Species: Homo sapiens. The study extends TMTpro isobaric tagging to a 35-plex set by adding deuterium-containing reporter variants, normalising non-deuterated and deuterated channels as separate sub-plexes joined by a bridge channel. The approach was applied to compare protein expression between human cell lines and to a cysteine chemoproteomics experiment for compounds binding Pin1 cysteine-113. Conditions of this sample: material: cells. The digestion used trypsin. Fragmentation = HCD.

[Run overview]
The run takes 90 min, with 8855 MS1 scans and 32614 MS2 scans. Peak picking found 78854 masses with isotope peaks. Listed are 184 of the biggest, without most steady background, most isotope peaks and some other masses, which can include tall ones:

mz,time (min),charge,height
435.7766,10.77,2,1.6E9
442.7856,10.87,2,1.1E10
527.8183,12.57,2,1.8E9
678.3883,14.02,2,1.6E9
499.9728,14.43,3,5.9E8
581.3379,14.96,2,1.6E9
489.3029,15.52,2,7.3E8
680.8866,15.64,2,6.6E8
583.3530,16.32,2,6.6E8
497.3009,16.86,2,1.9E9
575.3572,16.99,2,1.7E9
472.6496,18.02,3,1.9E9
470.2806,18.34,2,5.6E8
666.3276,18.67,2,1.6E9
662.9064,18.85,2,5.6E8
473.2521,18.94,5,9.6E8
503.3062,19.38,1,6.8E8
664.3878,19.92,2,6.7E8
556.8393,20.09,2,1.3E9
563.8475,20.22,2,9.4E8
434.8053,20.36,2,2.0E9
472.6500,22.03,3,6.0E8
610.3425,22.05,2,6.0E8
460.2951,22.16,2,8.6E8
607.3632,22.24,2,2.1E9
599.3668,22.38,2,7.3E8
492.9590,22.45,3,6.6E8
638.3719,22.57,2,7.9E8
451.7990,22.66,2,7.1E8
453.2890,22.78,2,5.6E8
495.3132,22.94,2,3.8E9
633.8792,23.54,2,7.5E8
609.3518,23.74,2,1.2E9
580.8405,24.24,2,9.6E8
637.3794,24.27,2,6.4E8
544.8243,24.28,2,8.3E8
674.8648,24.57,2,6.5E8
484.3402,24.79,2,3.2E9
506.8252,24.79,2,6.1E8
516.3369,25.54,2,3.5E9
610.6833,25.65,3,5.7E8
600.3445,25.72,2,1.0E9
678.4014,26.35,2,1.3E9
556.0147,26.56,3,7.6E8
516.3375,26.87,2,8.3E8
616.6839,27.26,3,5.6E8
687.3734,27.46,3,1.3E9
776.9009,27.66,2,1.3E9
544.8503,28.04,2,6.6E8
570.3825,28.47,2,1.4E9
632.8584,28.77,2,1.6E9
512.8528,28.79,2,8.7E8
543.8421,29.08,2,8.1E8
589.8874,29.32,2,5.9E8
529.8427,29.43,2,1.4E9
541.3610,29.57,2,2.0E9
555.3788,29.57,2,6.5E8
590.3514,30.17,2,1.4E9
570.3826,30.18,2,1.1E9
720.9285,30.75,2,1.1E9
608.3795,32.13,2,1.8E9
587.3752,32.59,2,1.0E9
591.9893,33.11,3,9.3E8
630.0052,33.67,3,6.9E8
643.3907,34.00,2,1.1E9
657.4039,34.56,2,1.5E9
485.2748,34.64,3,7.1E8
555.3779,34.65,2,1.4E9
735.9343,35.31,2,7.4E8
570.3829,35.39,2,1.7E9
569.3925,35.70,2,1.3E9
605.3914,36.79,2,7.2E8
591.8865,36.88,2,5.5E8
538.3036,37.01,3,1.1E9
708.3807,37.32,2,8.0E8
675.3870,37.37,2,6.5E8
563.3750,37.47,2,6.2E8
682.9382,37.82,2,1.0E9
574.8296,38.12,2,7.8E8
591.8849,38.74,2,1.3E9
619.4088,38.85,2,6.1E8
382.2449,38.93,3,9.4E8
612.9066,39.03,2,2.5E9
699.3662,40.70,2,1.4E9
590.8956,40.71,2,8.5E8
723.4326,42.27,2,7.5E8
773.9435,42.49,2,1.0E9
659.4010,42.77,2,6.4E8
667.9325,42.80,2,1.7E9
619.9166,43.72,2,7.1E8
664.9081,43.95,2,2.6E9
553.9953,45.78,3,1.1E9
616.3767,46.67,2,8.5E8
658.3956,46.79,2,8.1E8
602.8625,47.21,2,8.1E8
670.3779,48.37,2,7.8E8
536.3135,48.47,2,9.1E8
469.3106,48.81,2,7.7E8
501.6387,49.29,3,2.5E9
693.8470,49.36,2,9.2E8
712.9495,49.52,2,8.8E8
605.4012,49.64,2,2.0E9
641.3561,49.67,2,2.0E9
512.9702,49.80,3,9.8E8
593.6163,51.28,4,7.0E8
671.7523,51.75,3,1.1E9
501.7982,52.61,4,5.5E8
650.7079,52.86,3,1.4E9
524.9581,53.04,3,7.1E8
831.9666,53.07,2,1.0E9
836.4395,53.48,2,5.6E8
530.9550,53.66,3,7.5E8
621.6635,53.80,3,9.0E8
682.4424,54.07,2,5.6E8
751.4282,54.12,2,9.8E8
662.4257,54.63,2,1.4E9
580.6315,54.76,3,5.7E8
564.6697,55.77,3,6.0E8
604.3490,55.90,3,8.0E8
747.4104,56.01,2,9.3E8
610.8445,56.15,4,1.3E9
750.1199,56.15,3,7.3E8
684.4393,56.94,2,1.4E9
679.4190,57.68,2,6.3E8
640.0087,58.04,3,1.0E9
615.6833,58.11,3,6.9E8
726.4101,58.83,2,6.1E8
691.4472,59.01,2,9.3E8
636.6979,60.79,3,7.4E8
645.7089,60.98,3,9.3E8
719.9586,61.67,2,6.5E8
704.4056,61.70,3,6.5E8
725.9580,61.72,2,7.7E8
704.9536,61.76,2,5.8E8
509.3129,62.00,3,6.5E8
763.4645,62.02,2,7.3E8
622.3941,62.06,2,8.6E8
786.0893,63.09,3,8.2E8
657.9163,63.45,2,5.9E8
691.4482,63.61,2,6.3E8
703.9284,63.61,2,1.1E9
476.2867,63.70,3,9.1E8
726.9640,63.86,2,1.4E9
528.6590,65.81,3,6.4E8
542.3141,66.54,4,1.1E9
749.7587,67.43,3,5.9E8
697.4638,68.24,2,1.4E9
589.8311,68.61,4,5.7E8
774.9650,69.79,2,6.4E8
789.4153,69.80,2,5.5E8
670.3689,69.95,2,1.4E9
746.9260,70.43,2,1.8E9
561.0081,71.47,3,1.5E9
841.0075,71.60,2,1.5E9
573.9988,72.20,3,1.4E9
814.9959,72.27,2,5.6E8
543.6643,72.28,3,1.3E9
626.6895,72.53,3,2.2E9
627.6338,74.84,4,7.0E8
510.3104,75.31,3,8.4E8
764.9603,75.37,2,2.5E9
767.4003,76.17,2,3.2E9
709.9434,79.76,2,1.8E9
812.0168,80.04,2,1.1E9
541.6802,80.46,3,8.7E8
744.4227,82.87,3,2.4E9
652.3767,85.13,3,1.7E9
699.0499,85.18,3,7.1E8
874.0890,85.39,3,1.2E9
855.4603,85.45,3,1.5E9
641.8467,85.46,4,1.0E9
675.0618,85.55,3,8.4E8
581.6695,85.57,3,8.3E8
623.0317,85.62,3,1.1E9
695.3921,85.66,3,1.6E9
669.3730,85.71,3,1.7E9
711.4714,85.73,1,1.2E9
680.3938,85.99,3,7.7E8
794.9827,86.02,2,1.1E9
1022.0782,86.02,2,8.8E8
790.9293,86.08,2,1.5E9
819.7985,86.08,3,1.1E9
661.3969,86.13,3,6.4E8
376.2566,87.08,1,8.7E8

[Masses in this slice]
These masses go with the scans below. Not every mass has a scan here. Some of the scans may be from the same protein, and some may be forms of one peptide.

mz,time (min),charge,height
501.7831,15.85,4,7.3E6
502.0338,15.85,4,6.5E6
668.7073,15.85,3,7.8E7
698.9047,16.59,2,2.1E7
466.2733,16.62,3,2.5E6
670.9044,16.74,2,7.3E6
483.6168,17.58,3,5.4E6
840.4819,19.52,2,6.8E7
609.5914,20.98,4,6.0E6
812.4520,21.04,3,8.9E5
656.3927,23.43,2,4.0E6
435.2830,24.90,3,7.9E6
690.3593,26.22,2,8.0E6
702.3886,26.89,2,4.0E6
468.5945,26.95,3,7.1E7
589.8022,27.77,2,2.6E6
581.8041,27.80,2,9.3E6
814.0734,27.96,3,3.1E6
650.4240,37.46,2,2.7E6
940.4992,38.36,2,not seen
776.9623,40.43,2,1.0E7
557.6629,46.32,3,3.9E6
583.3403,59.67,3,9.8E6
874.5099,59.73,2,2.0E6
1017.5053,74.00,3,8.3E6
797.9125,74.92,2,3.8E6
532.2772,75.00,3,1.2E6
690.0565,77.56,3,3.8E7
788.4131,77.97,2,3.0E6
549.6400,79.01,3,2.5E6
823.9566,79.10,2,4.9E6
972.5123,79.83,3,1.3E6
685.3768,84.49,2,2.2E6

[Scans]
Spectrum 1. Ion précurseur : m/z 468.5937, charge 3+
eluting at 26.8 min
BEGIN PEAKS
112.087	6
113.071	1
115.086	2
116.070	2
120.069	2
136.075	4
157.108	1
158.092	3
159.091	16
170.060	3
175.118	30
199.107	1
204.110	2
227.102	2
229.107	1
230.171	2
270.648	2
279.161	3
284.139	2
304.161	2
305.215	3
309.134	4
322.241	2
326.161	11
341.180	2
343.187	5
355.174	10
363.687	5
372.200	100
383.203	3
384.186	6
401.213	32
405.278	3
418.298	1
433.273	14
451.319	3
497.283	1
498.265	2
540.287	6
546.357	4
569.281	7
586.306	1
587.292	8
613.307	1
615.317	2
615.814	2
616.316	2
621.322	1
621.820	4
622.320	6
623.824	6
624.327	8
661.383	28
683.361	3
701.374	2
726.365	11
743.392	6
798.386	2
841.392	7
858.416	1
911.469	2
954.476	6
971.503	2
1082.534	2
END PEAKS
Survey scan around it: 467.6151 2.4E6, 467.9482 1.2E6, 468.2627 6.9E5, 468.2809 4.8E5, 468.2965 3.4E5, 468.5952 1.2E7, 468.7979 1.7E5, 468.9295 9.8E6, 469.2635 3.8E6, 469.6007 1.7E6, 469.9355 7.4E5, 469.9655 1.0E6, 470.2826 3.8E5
Suggested sequence: (+304.21)-QLDWRPER [firm]
From: 17S U2 SnRNP complex component HTATSF1 (HTATSF1, O43719)
Interpreted peaks:
ion	m/z
imm. R-NH3	112.09
y1-H2O+	157.11
y1-NH3+	158.09
imm. W	159.09
y1+	175.12
int(PE-CO)	199.11
int(PE)	227.10
y4-NH3++	270.65
y4++	279.16
y2+	304.16
intact tag	305.22
int(WR)	343.19
y5-NH3++	363.69
y5++	372.20
y3-H2O+	383.20
y3-NH3+	384.19
y3+	401.21
a1+	405.28
b1+	433.27
y4-NH3+	540.29
b2+	546.36
int(WRPE)	569.28
b3+	661.38
y5-NH3+	726.37
y5+	743.39
y6-NH3+	841.39
y6+	858.42
y7-NH3+	954.48
y7+	971.50

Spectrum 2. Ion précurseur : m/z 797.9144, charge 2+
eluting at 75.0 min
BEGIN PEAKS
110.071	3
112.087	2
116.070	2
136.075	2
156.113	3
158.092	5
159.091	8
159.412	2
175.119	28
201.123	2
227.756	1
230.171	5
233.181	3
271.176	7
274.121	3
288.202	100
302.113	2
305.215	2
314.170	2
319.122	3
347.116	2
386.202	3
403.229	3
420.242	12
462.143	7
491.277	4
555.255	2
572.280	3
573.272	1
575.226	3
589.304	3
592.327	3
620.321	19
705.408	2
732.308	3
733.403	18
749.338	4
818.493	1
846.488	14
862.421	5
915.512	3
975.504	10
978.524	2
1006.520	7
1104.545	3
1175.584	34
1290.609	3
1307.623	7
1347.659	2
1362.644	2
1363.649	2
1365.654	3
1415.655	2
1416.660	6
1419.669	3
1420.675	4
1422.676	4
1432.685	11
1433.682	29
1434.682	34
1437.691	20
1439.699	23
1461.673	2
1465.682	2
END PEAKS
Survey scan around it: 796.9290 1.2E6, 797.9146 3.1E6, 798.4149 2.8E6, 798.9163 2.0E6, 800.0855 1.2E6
Suggested sequence: (+304.21)-DAELLC(+57.02)WDLR [firm]
From: Telomerase Cajal body protein 1 (WRAP53, Q9BUR4)
Interpreted peaks:
ion	m/z
imm. R-NH3	112.09
y1-NH3+	158.09
imm. W	159.09
y1+	175.12
y2-NH3+	271.18
int(LC(+57.02))	274.12
y2+	288.20
int(WD)	302.11
intact tag	305.22
int(AEL)	314.17
int(C(+57.02)W-CO)	319.12
int(C(+57.02)W)	347.12
y3-NH3+	386.20
y3+	403.23
b1+	420.24
int(C(+57.02)WD)	462.14
b2+	491.28
y4-NH3+	572.28
int(LC(+57.02)WD)	575.23
y4+	589.30
a3+	592.33
b3+	620.32
a4+	705.41
y5-NH3+	732.31
b4+	733.40
y5+	749.34
a5+	818.49
b5+	846.49
y6+	862.42
y7+	975.50
a6+	978.52
b6+	1006.52
y8+	1104.55
y9+	1175.58
b8+	1307.62

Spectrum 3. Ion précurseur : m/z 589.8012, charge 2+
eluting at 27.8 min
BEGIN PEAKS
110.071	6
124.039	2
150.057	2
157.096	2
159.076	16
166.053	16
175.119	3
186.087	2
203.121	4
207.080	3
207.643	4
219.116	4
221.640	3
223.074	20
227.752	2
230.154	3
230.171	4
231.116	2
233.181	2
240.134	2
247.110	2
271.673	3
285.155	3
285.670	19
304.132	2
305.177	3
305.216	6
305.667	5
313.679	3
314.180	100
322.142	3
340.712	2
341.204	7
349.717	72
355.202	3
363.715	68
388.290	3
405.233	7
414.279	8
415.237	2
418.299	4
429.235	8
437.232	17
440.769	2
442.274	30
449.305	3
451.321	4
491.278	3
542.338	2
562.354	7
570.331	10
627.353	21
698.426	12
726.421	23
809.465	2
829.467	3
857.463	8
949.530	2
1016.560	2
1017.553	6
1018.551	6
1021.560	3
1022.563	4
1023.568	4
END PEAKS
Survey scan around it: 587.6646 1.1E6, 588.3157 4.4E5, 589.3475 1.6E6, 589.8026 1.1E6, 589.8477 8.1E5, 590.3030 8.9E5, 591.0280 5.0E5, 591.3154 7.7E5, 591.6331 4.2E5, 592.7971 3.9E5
Suggested sequence: (+304.21)-HQGVMVGM(+15.99) [firm]
From: Actin, cytoplasmic 2 (ACTG1, P63261) (or a close relative)
Interpreted peaks:
ion	m/z
imm. H	110.07
y2-CH4SO+	159.08
y1+	166.05
y2+	223.07
int(QGV)	285.16
y3-H2O+	304.13
intact tag	305.22
y3+	322.14
b4-NH3++	355.20
b4++	363.72
a1+	414.28
b5++	429.24
b1+	442.27
a2+	542.34
b2+	570.33
b3+	627.35
a4+	698.43
b4+	726.42
a5+	829.47
b5+	857.46

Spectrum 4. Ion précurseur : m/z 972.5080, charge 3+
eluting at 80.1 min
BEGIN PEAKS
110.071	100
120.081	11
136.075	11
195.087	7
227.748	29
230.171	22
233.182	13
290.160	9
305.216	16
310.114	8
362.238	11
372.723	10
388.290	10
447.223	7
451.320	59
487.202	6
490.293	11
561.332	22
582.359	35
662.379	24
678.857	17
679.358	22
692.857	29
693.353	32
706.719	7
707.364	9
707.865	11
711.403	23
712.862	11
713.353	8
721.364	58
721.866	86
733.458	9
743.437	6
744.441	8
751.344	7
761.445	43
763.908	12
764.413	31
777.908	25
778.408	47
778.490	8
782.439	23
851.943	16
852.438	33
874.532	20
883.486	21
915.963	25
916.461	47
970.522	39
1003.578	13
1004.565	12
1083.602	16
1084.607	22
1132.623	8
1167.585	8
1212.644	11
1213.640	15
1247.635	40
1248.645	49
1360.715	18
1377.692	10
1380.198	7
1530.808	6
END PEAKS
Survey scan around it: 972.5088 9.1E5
Suggested sequence: (+304.21)-GQATVLEEDHGLFEISTAEMK(+304.21) at M+2 [firm]
From: Very large A-kinase anchor protein (CRYBG3, Q68DQ2)
Interpreted peaks:
ion	m/z
imm. H	110.07
imm. F	120.08
int(HG)	195.09
intact tag	305.22
int(DHG)	310.11
b1+	362.24
int(GLFE)	447.22
y1+	451.32
int(LEED)	487.20
b2+	490.29
b3+	561.33
y2+	582.36
b4+	662.38
b10++	692.86
b10++ isotope	693.35
y3+	711.40
b11++	721.36
b11++ isotope	721.87
b5-H2O+	743.44
b5-H2O+ isotope	744.44
b5+	761.45
b12++	777.91
b12++ isotope	778.41
y4+	782.44
b6+	874.53
y5+	883.49
b14++	915.96
b14++ isotope	916.46
y6+	970.52
b7+	1003.58
y7+	1083.60
y7+ isotope	1084.61
b8+	1132.62
y8+	1212.64
y8+ isotope	1213.64
b9+	1247.64
b9+ isotope	1248.65

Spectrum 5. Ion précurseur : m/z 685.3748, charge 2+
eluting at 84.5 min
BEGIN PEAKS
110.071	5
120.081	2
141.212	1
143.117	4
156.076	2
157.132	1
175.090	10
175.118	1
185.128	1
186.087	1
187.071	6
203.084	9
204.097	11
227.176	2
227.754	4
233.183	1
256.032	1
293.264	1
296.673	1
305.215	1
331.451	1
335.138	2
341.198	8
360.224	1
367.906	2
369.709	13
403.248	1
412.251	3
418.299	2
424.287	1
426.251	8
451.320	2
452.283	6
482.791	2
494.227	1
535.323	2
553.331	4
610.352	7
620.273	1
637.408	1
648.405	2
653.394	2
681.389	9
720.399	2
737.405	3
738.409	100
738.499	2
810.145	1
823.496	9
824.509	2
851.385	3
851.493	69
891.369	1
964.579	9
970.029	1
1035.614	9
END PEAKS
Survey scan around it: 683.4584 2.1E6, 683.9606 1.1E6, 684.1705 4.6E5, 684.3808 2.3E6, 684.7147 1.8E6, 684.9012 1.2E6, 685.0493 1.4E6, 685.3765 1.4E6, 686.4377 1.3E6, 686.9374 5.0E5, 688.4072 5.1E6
Suggested sequence: (+304.21)-FTGAGILAMAN [firm]
From: Peptidyl-prolyl cis-trans isomerase-like 1 (PPIL1, Q9Y3C6)
Interpreted peaks:
ion	m/z
imm. F	120.08
int(LA-CO)	157.13
int(AM-CO)	175.09
int(LA)	185.13
y2-H2O+	186.09
y2-NH3+	187.07
int(AM)	203.08
y2+	204.10
int(IL)	227.18
intact tag	305.22
y3+	335.14
a1+	424.29
b1+	452.28
b2-H2O+	535.32
b2+	553.33
b3+	610.35
a4+	653.39
b4+	681.39
b5-H2O+	720.40
b5+	738.41
a6+	823.50
b6+	851.49
b7+	964.58
b8+	1035.61

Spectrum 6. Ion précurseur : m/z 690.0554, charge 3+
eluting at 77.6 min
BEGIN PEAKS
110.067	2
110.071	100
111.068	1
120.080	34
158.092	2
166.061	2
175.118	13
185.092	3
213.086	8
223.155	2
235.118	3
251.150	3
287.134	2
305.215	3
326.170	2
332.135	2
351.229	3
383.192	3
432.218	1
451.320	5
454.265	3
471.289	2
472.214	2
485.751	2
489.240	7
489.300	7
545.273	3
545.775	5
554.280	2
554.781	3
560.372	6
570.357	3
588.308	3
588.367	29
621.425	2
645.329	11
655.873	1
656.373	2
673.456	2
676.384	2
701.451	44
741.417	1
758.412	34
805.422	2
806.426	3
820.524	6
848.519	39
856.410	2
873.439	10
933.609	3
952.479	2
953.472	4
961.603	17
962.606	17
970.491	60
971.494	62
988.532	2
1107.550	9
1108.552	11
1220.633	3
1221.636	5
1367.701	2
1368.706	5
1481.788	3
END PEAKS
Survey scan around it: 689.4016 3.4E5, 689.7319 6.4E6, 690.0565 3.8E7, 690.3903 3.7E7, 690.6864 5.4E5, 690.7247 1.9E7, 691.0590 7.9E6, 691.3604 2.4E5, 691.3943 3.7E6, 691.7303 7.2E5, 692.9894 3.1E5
Suggested sequence: (+304.21)-PSVLFLHPDLGVGGAER [firm]
From: Alpha-1,3/1,6-mannosyltransferase ALG2 (ALG2, Q9H553)
Interpreted peaks:
ion	m/z
imm. H	110.07
imm. F	120.08
y1-NH3+	158.09
y1+	175.12
int(PD-CO)	185.09
int(PD)	213.09
int(LH-CO)	223.16
int(HP)	235.12
int(LH)	251.15
y2-NH3+	287.13
intact tag	305.22
int(PDL)	326.17
int(PDLG)	383.19
y4+	432.22
b2-H2O+	471.29
y5-NH3+	472.21
y10++	485.75
y5+	489.24
b2+	489.30
y11-H2O++	545.27
y11++	554.28
a3+	560.37
b3-H2O+	570.36
y6+	588.31
b3+	588.37
y7+	645.33
b9++	655.87
b9++ isotope	656.37
a4+	673.46
b4+	701.45
y8+	758.41
a5+	820.52
b5+	848.52
y9-NH3+	856.41
y9+	873.44
a6+	933.61
y10-H2O+	952.48
y10-NH3+	953.47
b6+	961.60
b6+ isotope	962.61
y10+	970.49
y10+ isotope	971.49
y11+	1107.55
y11+ isotope	1108.55
y12+	1220.63
y13+	1367.70

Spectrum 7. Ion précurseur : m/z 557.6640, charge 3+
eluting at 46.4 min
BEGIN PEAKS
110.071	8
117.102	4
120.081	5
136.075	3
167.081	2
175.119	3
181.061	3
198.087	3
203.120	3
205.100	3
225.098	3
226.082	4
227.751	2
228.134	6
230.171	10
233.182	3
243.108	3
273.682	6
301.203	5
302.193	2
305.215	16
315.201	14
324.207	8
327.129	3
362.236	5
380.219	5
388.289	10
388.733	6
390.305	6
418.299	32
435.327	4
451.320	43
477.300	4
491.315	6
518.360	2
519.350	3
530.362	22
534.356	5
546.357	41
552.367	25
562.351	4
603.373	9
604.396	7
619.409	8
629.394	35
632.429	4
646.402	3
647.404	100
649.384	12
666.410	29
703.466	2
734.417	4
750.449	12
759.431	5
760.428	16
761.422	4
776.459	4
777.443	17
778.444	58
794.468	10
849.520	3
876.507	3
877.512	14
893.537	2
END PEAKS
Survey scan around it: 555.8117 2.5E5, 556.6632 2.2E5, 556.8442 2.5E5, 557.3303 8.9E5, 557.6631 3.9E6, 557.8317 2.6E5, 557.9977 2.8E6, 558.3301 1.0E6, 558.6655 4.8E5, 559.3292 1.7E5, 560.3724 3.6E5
Suggested sequence: (+304.21)-LQTMVQNTK(+304.21) [firm]
From: Ninein (NIN, Q8N4C6)
Interpreted peaks:
ion	m/z
int(VQ)	228.13
int(QN)	243.11
intact tag	305.22
y4-H2O++	388.73
a1+	390.31
b1+	418.30
y1+	451.32
a2+	518.36
y2-H2O+	534.36
b2+	546.36
y2+	552.37
a3+	619.41
b3-H2O+	629.39
b3+	647.40
y3-NH3+	649.38
y3+	666.41
a4+	750.45
b4-H2O+	760.43
b4-NH3+	761.42
y4-H2O+	776.46
y4-NH3+	777.44
b4+	778.44
y4+	794.47
a5+	849.52
y5-NH3+	876.51
b5+	877.51
y5+	893.54

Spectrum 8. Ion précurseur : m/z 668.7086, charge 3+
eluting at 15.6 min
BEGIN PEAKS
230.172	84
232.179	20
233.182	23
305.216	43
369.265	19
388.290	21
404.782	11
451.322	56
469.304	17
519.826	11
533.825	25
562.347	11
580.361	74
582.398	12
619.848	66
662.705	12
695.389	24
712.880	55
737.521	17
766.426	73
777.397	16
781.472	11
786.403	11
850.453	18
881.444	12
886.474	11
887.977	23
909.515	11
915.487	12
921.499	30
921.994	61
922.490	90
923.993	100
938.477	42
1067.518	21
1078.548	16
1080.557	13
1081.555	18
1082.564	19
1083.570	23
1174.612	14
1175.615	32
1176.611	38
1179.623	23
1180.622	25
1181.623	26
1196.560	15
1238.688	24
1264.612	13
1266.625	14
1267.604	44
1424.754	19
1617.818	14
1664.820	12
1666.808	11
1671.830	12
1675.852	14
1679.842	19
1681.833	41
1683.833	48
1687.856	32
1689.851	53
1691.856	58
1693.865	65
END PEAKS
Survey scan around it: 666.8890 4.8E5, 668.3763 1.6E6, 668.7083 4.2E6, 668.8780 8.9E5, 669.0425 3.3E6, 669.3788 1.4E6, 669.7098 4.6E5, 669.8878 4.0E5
Suggested sequence: (+304.21)-K(+304.21)AEEGDADEK(+304.21) [firm]
From: 17S U2 SnRNP complex component HTATSF1 (HTATSF1, O43719)
Interpreted peaks:
ion	m/z
intact tag	305.22
b1++	369.27
b2++	404.78
y1+	451.32
b3++	469.30
b4++	533.83
y2-H2O+	562.35
y2+	580.36
b6++	619.85
parent-H2O+++	662.71
y3+	695.39
b8++	712.88
b1+	737.52
y4+	766.43
b9++	777.40
y5+	881.44
y6+	938.48
y7+	1067.52
y8+	1196.56
b6+	1238.69
y9+	1267.60
b8+	1424.75

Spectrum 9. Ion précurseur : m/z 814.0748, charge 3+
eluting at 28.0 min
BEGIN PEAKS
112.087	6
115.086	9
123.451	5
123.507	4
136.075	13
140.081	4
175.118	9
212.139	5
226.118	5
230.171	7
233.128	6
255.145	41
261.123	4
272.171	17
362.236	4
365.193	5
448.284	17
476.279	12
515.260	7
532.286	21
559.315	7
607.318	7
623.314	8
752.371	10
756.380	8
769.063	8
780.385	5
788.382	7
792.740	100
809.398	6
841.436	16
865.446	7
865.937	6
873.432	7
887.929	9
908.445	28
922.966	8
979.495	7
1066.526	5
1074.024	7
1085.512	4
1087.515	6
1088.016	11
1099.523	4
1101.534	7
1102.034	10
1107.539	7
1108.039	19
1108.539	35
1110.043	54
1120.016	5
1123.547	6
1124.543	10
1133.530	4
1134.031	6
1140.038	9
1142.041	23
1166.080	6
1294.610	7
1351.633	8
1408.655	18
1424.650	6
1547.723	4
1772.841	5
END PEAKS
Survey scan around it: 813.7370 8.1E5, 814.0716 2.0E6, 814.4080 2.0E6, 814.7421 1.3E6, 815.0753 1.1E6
Suggested sequence: (+304.21)-GNM(+15.99)PQR(+28.03)GGGGGGSGGIGYPYPR [good]
From: Heterogeneous nuclear ribonucleoprotein U (HNRNPU, Q00839)
Interpreted peaks:
ion	m/z
imm. R-NH3	112.09
imm. Y	136.08
y1+	175.12
y2-NH3+	255.15
y2+	272.17
b1+	362.24
a2+	448.28
b2+	476.28
y4-NH3+	515.26
y4+	532.29
b3-CH4SO+	559.32
b3+	623.31
y6+	752.37
b15++	788.38
parent-CH4SO+++	792.74
y7+	865.45
b17++	873.43
y9+	979.50
y10+	1066.53
y11+	1123.55
b21-H2O++	1124.54
y14+	1294.61
y15+	1351.63
y16+	1408.66

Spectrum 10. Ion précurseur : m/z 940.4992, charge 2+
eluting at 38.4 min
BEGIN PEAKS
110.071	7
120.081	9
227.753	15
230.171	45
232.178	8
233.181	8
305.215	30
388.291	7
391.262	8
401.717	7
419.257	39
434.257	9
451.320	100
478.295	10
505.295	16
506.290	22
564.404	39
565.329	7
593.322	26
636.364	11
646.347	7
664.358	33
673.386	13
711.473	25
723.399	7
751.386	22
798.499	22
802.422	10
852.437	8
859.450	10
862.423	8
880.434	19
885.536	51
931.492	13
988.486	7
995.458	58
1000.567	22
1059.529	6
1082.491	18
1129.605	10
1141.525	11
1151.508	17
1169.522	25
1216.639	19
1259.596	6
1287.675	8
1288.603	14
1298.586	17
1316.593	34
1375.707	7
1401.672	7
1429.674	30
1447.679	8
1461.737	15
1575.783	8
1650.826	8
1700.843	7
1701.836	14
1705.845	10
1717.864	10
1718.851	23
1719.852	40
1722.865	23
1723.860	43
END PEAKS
Suggested sequence: (+304.21)-NSSASEDSSFLK(+304.21) [firm]
From: Very large A-kinase anchor protein (CRYBG3, Q68DQ2)
Interpreted peaks:
ion	m/z
imm. F	120.08
intact tag	305.22
a1+	391.26
b1+	419.26
y1+	451.32
a2+	478.30
b2+	506.29
y2+	564.40
a3+	565.33
b3+	593.32
a4+	636.36
b4-H2O+	646.35
b4+	664.36
y3+	711.47
a5+	723.40
b5+	751.39
y4+	798.50
a6+	852.44
b6-H2O+	862.42
b6+	880.43
y5+	885.54
parent-H2O++	931.49
b7+	995.46
y6+	1000.57
b8+	1082.49
y7+	1129.61
a9+	1141.53
b9-H2O+	1151.51
b9+	1169.52
y8+	1216.64
y9+	1287.68
a10+	1288.60
b10-H2O+	1298.59
b10+	1316.59
b11+	1429.67
y11+	1461.74

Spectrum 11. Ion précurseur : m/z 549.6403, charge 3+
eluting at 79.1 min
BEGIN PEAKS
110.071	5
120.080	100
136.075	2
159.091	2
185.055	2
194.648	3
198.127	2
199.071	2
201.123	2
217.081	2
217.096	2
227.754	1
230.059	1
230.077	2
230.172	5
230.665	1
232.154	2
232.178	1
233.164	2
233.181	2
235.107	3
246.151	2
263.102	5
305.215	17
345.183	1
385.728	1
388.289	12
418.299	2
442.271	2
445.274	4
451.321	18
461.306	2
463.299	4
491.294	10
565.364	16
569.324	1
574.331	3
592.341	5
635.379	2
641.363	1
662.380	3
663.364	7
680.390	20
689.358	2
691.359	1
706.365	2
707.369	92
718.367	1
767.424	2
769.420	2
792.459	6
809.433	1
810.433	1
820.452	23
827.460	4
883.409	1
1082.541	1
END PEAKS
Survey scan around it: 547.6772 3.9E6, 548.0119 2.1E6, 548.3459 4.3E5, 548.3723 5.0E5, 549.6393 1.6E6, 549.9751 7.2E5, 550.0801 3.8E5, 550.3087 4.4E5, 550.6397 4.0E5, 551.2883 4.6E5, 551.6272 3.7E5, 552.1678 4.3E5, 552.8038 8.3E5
Suggested sequence: (+304.21)-WTDLFDNK(+304.21) [firm]
From: Tripeptidyl-peptidase 2 (TPP2, P29144)
Interpreted peaks:
ion	m/z
imm. F	120.08
imm. W	159.09
int(TD-H2O)	199.07
int(TD)	217.08
int(DN)	230.08
int(FD-CO)	235.11
int(FD)	263.10
intact tag	305.22
y1+	451.32
a1+	463.30
b1+	491.29
y2+	565.36
b2-H2O+	574.33
b2+	592.34
y3-H2O+	662.38
y3-NH3+	663.36
y3+	680.39
b3-H2O+	689.36
b3+	707.37
a4+	792.46
y4-NH3+	810.43
b4+	820.45
y4+	827.46
b6+	1082.54

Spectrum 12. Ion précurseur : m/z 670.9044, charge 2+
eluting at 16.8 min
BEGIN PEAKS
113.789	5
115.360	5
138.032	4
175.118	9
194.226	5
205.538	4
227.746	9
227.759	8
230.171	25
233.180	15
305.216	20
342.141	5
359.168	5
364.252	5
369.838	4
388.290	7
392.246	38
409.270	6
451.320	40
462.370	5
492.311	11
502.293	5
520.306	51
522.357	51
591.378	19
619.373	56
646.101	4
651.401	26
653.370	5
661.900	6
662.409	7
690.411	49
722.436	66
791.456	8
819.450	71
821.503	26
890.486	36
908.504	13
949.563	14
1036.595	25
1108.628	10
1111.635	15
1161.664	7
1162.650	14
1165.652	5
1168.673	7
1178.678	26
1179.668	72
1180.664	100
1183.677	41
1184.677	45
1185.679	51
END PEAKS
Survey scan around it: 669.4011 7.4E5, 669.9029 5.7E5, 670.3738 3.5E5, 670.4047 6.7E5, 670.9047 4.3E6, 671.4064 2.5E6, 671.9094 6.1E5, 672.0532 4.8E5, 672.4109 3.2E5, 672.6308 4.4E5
Suggested sequence: (+304.21)-SQVAEAK(+304.21) [firm]
From: Melanoma inhibitory activity protein 2 (MIA2, Q96PC5) (or a close relative)
Interpreted peaks:
ion	m/z
intact tag	305.22
a1+	364.25
b1+	392.25
y1+	451.32
a2+	492.31
b2-H2O+	502.29
b2+	520.31
y2+	522.36
a3+	591.38
b3+	619.37
y3+	651.40
parent-H2O++	661.90
b4+	690.41
y4+	722.44
a5+	791.46
b5+	819.45
y5+	821.50
b6+	890.49
y6+	949.56

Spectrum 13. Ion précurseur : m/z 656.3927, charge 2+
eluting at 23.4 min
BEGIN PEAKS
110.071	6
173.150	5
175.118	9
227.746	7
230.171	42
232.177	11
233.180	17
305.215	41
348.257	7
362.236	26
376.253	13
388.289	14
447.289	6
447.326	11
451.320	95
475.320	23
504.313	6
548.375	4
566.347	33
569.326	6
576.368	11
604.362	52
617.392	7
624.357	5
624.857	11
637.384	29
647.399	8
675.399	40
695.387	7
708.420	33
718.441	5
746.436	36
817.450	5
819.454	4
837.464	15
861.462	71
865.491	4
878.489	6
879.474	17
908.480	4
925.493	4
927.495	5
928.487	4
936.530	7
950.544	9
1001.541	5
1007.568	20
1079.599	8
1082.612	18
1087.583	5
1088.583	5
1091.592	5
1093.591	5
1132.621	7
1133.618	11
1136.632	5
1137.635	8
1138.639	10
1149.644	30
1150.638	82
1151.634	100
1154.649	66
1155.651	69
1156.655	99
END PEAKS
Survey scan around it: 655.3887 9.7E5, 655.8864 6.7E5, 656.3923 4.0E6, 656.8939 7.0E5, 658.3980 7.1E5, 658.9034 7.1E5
Suggested sequence: (+304.21)-GLEAADK(+304.21) [firm]
From: 17S U2 SnRNP complex component HTATSF1 (HTATSF1, O43719)
Interpreted peaks:
ion	m/z
intact tag	305.22
b1+	362.24
a2+	447.33
y1+	451.32
b2+	475.32
y2+	566.35
a3+	576.37
b3+	604.36
y3+	637.38
b4+	675.40
y4+	708.42
a5+	718.44
b5+	746.44
y5-H2O+	819.45
y5+	837.46
b6+	861.46
y6+	950.54

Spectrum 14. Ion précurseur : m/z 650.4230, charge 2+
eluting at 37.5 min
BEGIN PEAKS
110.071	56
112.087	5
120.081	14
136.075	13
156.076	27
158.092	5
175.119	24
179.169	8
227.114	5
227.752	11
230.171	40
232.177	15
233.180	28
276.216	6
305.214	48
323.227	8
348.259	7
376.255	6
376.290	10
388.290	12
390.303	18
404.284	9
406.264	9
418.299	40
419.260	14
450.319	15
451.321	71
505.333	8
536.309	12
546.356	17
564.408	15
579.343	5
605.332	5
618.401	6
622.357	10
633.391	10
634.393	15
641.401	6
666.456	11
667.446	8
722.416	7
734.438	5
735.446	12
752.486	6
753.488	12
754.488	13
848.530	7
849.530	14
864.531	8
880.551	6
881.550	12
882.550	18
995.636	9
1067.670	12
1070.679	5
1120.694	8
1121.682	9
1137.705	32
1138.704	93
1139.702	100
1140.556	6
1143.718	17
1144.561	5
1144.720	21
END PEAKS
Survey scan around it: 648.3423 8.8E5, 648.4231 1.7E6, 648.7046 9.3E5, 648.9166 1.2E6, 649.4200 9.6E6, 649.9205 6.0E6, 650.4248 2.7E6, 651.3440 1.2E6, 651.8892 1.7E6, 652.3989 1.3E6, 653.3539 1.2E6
Suggested sequence: unassigned

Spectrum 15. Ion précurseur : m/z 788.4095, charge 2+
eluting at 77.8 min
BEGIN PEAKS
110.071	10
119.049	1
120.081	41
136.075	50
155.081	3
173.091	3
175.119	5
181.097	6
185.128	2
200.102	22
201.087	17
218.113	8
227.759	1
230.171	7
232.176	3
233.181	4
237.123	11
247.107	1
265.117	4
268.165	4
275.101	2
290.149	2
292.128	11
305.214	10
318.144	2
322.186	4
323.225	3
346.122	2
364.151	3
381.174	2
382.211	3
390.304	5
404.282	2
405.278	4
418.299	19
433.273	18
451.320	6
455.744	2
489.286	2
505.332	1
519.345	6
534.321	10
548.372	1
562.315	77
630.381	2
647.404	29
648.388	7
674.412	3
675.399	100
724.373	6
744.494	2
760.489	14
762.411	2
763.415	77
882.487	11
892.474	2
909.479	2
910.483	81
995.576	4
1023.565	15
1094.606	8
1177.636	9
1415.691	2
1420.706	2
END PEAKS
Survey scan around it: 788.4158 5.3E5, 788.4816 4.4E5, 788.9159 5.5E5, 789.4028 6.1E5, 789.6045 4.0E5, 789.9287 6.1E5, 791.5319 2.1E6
Suggested sequence: (+304.21)-ITEDFIATYQA [good]
From: 17S U2 SnRNP complex component HTATSF1 (HTATSF1, O43719)
Interpreted peaks:
ion	m/z
imm. F	120.08
imm. Y	136.08
int(AT-H2O)	155.08
int(AT)	173.09
int(IA)	185.13
y2-H2O+	200.10
y2-NH3+	201.09
y2+	218.11
int(TY-CO)	237.12
int(TY-H2O)	247.11
int(TY)	265.12
int(YQ)	292.13
intact tag	305.21
int(TED)	346.12
y3-NH3+	364.15
y3+	381.17
a1+	390.30
b1+	418.30
b2+	519.35
b3-H2O+	630.38
b3+	648.39
b4+	763.42
a5+	882.49
b5-H2O+	892.47
b5+	910.48
a6+	995.58
b6+	1023.57
b7+	1094.61
b8-H2O+	1177.64

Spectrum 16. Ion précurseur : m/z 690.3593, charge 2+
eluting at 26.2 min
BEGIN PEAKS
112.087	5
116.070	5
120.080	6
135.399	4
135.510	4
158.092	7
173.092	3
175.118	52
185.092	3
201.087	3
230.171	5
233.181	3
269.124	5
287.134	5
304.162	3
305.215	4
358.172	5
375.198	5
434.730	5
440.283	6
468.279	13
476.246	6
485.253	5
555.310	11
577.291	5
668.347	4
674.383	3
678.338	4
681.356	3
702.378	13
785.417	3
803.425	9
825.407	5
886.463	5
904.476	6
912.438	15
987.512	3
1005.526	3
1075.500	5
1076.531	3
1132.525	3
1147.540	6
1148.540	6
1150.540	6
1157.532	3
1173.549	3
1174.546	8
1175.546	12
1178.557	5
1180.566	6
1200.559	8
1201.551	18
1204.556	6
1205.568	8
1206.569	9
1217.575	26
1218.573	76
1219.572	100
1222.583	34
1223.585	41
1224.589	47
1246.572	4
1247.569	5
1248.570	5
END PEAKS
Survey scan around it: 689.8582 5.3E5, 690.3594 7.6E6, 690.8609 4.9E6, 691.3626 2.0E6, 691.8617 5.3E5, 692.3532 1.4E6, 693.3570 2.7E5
Suggested sequence: (+304.21)-YSFTTTAER [firm]
From: Actin, cytoplasmic 2 (ACTG1, P63261) (or a close relative)
Interpreted peaks:
ion	m/z
imm. R-NH3	112.09
imm. F	120.08
y1-NH3+	158.09
y1+	175.12
y2-NH3+	287.13
y2+	304.16
intact tag	305.22
y3-NH3+	358.17
y3+	375.20
a1+	440.28
b1+	468.28
y4+	476.25
b2+	555.31
y5+	577.29
a3+	674.38
y6+	678.34
parent-H2O++	681.36
b3+	702.38
b4-H2O+	785.42
b4+	803.43
y7+	825.41
b5-H2O+	886.46
b5+	904.48
y8+	912.44
b6-H2O+	987.51
b6+	1005.53

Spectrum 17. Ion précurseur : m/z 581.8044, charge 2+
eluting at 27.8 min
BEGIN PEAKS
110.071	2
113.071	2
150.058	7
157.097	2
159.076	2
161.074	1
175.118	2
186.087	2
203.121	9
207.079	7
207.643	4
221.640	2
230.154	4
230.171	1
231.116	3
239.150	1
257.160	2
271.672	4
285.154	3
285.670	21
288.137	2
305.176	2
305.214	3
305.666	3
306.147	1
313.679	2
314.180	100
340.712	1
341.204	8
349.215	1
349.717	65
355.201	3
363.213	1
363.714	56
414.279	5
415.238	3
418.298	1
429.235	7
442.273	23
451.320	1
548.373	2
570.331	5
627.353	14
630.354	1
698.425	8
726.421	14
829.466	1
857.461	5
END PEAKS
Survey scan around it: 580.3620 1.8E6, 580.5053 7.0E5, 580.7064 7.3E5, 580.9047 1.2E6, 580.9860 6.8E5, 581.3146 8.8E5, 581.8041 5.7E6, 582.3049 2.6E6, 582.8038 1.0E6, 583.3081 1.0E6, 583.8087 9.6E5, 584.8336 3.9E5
Compared with scan 3, the neutral mass is about 15.99 Da lighter. Shared peaks include that scan's b1+, b2+, b3+, b4+, b4++, b5+ and b5++. Moved by the same mass: that scan's y1+ to 150.06, y2+ to 207.08, y3+ to 306.15.
Suggested sequence: (+304.21)-HQGVMVGM [firm]
From: Actin, cytoplasmic 2 (ACTG1, P63261) (or a close relative)
Interpreted peaks:
ion	m/z
imm. H	110.07
y1+	150.06
y2+	207.08
int(QGV)	285.15
y3-H2O+	288.14
intact tag	305.21
y3+	306.15
b4-NH3++	355.20
b4++	363.71
a1+	414.28
b5++	429.24
b1+	442.27
b2+	570.33
b3+	627.35
a4+	698.43
b4+	726.42
a5+	829.47
b5+	857.46

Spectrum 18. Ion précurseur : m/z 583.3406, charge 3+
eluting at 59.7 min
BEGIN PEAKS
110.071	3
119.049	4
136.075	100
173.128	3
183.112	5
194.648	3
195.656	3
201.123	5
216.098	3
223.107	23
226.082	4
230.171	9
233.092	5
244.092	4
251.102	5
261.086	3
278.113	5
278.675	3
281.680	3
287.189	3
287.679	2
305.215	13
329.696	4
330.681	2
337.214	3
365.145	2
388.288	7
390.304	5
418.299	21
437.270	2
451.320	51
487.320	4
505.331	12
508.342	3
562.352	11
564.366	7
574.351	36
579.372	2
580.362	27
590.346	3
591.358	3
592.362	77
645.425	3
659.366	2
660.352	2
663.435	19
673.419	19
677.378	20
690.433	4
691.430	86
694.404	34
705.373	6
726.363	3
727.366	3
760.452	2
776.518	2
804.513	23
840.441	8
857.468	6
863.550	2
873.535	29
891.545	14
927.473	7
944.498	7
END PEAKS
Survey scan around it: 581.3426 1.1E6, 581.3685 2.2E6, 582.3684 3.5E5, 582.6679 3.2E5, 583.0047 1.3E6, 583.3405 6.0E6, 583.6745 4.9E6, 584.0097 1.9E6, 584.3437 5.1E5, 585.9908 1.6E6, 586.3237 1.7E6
Suggested sequence: (+304.21)-ISSVLSYNEK(+304.21) [firm]
From: Ninein (NIN, Q8N4C6)
Interpreted peaks:
ion	m/z
imm. Y	136.08
int(LS-CO)	173.13
int(LS-H2O)	183.11
int(LS)	201.12
int(NE-CO)	216.10
int(SY-CO)	223.11
int(NE-H2O)	226.08
int(SY-H2O)	233.09
int(NE)	244.09
int(SY)	251.10
int(YN)	278.11
y2-H2O++	281.68
intact tag	305.22
int(SYN)	365.15
a1+	390.30
b1+	418.30
y1+	451.32
b2-H2O+	487.32
b2+	505.33
y2-H2O+	562.35
a3+	564.37
b3-H2O+	574.35
y2+	580.36
b3+	592.36
a4+	663.44
b4-H2O+	673.42
y3-NH3+	677.38
b4+	691.43
y3+	694.40
a5+	776.52
b5+	804.51
y4-NH3+	840.44
y4+	857.47
a6+	863.55
b6-H2O+	873.54
b6+	891.55
y5-NH3+	927.47
y5+	944.50

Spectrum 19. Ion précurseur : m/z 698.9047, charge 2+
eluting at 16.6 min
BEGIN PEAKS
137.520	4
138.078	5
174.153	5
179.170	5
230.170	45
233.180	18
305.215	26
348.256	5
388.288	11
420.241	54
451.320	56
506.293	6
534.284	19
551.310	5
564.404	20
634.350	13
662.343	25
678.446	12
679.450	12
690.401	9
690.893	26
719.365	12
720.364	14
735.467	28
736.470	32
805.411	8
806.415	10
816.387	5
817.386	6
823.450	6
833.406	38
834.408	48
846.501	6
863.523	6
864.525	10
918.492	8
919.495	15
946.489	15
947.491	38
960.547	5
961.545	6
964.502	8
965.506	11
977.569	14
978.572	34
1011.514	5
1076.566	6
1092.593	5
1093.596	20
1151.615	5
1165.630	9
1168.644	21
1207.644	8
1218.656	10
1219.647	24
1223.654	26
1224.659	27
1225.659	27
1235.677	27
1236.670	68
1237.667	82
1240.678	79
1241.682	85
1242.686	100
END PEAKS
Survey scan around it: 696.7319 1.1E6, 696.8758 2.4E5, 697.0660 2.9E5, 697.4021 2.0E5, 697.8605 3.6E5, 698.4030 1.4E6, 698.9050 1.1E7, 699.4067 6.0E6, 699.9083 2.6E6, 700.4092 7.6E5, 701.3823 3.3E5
Suggested sequence: (+304.21)-DNQGNLK(+304.21) [firm]
From: 17S U2 SnRNP complex component HTATSF1 (HTATSF1, O43719)
Interpreted peaks:
ion	m/z
intact tag	305.22
b1+	420.24
y1+	451.32
a2+	506.29
b2+	534.28
y2+	564.40
a3+	634.35
b3+	662.34
y3+	678.45
b4+	719.37
y4+	735.47
a5+	805.41
b5-NH3+	816.39
b5+	833.41
y5-NH3+	846.50
y5+	863.52
a6+	918.49
b6+	946.49
y6-NH3+	960.55
y6+	977.57

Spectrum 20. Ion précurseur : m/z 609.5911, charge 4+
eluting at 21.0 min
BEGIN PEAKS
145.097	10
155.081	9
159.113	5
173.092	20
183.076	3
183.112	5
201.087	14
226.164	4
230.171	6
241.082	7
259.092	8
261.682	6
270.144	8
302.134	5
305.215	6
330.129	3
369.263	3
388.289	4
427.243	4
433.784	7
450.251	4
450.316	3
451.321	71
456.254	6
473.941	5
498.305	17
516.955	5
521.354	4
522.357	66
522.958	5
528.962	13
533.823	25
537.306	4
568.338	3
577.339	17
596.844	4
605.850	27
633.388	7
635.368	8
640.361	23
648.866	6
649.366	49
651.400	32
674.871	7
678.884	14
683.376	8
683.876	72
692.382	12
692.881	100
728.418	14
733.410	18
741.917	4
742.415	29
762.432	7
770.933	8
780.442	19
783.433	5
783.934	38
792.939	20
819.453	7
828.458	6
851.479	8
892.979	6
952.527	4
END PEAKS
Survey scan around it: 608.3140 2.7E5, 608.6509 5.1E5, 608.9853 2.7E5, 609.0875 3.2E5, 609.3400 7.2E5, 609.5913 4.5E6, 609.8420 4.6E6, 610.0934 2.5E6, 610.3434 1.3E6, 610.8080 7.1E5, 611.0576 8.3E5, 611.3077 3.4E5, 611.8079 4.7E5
Suggested sequence: (+304.21)-K(+304.21)EEASGSSVTAEEAK(+304.21) [firm]
From: X-ray repair cross-complementing protein 5 (XRCC5, P13010)
Interpreted peaks:
ion	m/z
int(TA-CO)	145.10
int(TA-H2O)	155.08
int(TA)	173.09
int(EA-H2O)	183.08
int(EA)	201.09
y1++	226.16
int(EE-H2O)	241.08
int(EE)	259.09
y2++	261.68
int(TAE)	302.13
intact tag	305.22
int(EEA)	330.13
b1++	369.26
b2++	433.78
y1+	451.32
b3++	498.31
y2+	522.36
b4++	533.82
b5-H2O++	568.34
b5++	577.34
b6-H2O++	596.84
b6++	605.85
y3-H2O+	633.39
b7-H2O++	640.36
b7++	649.37
y3+	651.40
b8-H2O++	683.88
b8++	692.88
b9-H2O++	733.41
b9++	742.42
y4-H2O+	762.43
y4+	780.44
b10-H2O++	783.93
b10++	792.94
b11-H2O++	819.45
b11++	828.46
y5+	851.48
b12++	892.98
y6+	952.53

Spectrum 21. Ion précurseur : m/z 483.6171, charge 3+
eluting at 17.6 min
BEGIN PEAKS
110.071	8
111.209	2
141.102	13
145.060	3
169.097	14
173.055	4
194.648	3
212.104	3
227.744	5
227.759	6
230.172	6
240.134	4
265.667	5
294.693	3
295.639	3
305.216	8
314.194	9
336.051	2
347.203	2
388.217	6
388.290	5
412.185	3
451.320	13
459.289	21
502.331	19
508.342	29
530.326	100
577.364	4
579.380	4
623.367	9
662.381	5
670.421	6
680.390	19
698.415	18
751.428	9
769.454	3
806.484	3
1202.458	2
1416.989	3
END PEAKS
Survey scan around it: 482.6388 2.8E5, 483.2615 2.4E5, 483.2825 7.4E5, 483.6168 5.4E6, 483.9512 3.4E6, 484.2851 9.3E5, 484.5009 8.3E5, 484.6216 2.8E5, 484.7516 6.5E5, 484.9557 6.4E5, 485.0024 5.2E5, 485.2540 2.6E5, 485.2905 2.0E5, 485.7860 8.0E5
Suggested sequence: (+304.21)-PGAPAAGDGK(+304.21) [firm]
From: Heterogeneous nuclear ribonucleoprotein U (HNRNPU, Q00839)
Interpreted peaks:
ion	m/z
int(AP-CO)	141.10
int(GD-CO)	145.06
int(AP)	169.10
int(GD)	173.06
int(APA)	240.13
intact tag	305.22
int(PAAGD)	412.19
y1+	451.32
b2+	459.29
a3+	502.33
y2+	508.34
b3+	530.33
y3+	623.37
y4-H2O+	662.38
a5+	670.42
y4+	680.39
b5+	698.42
y5+	751.43
b6+	769.45

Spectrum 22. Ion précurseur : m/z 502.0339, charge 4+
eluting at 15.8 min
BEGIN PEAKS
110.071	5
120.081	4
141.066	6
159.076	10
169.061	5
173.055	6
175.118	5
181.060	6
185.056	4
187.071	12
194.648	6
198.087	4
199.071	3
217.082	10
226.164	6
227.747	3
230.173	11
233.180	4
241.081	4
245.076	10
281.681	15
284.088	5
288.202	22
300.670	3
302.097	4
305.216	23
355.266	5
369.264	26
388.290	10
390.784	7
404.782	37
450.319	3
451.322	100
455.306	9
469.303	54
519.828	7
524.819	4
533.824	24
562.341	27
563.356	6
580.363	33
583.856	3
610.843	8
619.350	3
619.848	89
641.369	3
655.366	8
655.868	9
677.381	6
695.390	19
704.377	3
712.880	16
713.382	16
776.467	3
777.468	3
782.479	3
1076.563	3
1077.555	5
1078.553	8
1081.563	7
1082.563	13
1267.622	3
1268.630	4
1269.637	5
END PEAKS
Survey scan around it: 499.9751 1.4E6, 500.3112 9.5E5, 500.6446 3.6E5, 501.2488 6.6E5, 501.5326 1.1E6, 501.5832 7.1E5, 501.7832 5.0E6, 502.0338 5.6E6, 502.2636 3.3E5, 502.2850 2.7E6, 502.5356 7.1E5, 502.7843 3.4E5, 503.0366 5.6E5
Suggested sequence: (+304.21)-K(+304.21)AEEGDADEK(+304.21) at M+1 [firm]
From: 17S U2 SnRNP complex component HTATSF1 (HTATSF1, O43719)
Interpreted peaks:
ion	m/z
int(EG-CO)	159.08
int(EG-H2O)	169.06
int(GD)	173.06
int(EG)	187.07
int(DE-CO)	217.08
y1++	226.16
int(DE)	245.08
y2-H2O++	281.68
int(EGD-H2O)	284.09
int(EGD)	302.10
intact tag	305.22
b1++	369.26
b2++	404.78
y1+	451.32
b3++	469.30
b4-H2O++	524.82
b4++	533.82
b5++	562.34
y2+	580.36
b6-H2O++	610.84
b6++	619.85
b7++	655.37
b7++ isotope	655.87
y3-H2O+	677.38
y3+	695.39
b8++	712.88
b8++ isotope	713.38

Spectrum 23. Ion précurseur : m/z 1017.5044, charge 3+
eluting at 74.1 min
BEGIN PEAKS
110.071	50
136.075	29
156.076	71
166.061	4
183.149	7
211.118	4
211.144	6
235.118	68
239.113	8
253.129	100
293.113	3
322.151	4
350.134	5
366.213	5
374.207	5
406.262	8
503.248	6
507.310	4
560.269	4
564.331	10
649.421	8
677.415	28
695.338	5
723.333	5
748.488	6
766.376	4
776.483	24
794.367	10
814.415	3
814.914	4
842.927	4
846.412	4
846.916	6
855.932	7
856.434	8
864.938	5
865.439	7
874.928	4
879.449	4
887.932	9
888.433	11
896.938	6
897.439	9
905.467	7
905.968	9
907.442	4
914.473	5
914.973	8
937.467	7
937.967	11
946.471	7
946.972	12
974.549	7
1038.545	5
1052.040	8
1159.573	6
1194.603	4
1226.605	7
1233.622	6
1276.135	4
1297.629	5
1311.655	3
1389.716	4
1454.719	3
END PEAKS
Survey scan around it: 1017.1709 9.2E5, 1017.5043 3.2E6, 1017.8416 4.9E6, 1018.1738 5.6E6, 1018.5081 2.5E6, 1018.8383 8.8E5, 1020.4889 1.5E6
Suggested sequence: (+304.21)-TTGIVM(+15.99)DSGDGVTHTVPIYEGYALPH [firm]
From: Actin, cytoplasmic 2 (ACTG1, P63261) (or a close relative)
Interpreted peaks:
ion	m/z
imm. H	110.07
imm. Y	136.08
y1+	156.08
int(PI-CO)	183.15
int(TH-CO)	211.12
int(PI)	211.14
y2-H2O+	235.12
int(TH)	239.11
y2+	253.13
int(YE)	293.11
int(YEG)	350.13
y3+	366.21
int(PIY)	374.21
b1+	406.26
int(PIYE)	503.25
b2+	507.31
int(PIYEG)	560.27
b3+	564.33
a4+	649.42
b4+	677.42
int(PIYEGY)	723.33
a5+	748.49
b5+	776.48
b14++	846.41
b14++ isotope	846.92
b15-H2O++	887.93
b15-H2O++ isotope	888.43
b15++	896.94
b15++ isotope	897.44
b16-H2O++	937.47
b16-H2O++ isotope	937.97
b16++	946.47
b16++ isotope	946.97
b7-CH4SO+	974.55
b7+	1038.55
y10+	1159.57
b10-CH4SO+	1233.62
b10+	1297.63
b12-CH4SO+	1389.72

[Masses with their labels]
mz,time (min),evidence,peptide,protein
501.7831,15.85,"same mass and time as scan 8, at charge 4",(+304.21)-K(+304.21)AEEGDADEK(+304.21),HTATSF1
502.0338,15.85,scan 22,(+304.21)-K(+304.21)AEEGDADEK(+304.21) at M+1,HTATSF1
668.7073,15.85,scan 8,(+304.21)-K(+304.21)AEEGDADEK(+304.21),HTATSF1
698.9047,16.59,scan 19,(+304.21)-DNQGNLK(+304.21),HTATSF1
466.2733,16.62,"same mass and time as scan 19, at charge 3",(+304.21)-DNQGNLK(+304.21),HTATSF1
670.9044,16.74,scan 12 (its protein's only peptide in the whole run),(+304.21)-SQVAEAK(+304.21),MIA2 (or a close relative) (rests on one peptide)
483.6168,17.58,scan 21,(+304.21)-PGAPAAGDGK(+304.21),HNRNPU
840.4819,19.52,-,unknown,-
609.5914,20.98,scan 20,(+304.21)-K(+304.21)EEASGSSVTAEEAK(+304.21),XRCC5
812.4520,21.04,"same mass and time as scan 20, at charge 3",(+304.21)-K(+304.21)EEASGSSVTAEEAK(+304.21),XRCC5
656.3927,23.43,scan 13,(+304.21)-GLEAADK(+304.21),HTATSF1
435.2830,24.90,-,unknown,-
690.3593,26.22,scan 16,(+304.21)-YSFTTTAER,ACTG1 (or a close relative)
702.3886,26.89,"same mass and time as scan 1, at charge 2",(+304.21)-QLDWRPER,HTATSF1
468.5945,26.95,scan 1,(+304.21)-QLDWRPER,HTATSF1
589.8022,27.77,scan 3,(+304.21)-HQGVMVGM(+15.99),ACTG1 (or a close relative)
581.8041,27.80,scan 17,(+304.21)-HQGVMVGM,ACTG1 (or a close relative)
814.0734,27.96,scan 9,(+304.21)-GNM(+15.99)PQR(+28.03)GGGGGGSGGIGYPYPR,HNRNPU
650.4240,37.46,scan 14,unknown,-
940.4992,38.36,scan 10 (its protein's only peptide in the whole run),(+304.21)-NSSASEDSSFLK(+304.21),CRYBG3 (rests on one peptide)
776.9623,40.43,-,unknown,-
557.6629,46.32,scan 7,(+304.21)-LQTMVQNTK(+304.21),NIN
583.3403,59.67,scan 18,(+304.21)-ISSVLSYNEK(+304.21),NIN
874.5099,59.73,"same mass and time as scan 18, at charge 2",(+304.21)-ISSVLSYNEK(+304.21),NIN
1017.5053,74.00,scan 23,(+304.21)-TTGIVM(+15.99)DSGDGVTHTVPIYEGYALPH,ACTG1 (or a close relative)
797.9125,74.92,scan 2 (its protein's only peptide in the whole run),(+304.21)-DAELLC(+57.02)WDLR,WRAP53 (rests on one peptide)
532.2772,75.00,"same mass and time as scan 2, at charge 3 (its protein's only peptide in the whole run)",(+304.21)-DAELLC(+57.02)WDLR,WRAP53 (rests on one peptide)
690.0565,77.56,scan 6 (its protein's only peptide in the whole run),(+304.21)-PSVLFLHPDLGVGGAER,ALG2 (rests on one peptide)
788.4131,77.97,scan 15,(+304.21)-ITEDFIATYQA,HTATSF1
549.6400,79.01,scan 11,(+304.21)-WTDLFDNK(+304.21),TPP2
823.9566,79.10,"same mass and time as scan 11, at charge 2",(+304.21)-WTDLFDNK(+304.21),TPP2
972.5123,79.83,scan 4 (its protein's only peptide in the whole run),(+304.21)-GQATVLEEDHGLFEISTAEMK(+304.21) at M+2,CRYBG3 (rests on one peptide)
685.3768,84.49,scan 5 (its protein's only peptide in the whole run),(+304.21)-FTGAGILAMAN,PPIL1 (rests on one peptide)

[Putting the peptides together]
- Scans 1, 8, 13, 15, 19 and 22: 5 peptides of 17S U2 SnRNP complex component HTATSF1 (HTATSF1, O43719). These scans cover residues 63-73, 175-181, 246-253 and 655-671 of its 755 residues.
- Scans 3, 16, 17 and 23: 3 peptides of Actin, cytoplasmic 2 (ACTG1, P63261). These scans cover residues 40-47, 148-173 and 198-206 of its 375 residues. Each could also come from a close relative.
- Scans 4 and 10: 2 peptides of Very large A-kinase anchor protein (CRYBG3, Q68DQ2). These scans cover residues 1019-1030 and 2441-2461 of its 2970 residues.
- Scans 7 and 18: 2 peptides of Ninein (NIN, Q8N4C6). These scans cover residues 1702-1711 and 1859-1867 of its 2090 residues.
- Scans 9 and 21: 2 peptides of Heterogeneous nuclear ribonucleoprotein U (HNRNPU, Q00839). These scans cover residues 225-234 and 734-755 of its 825 residues.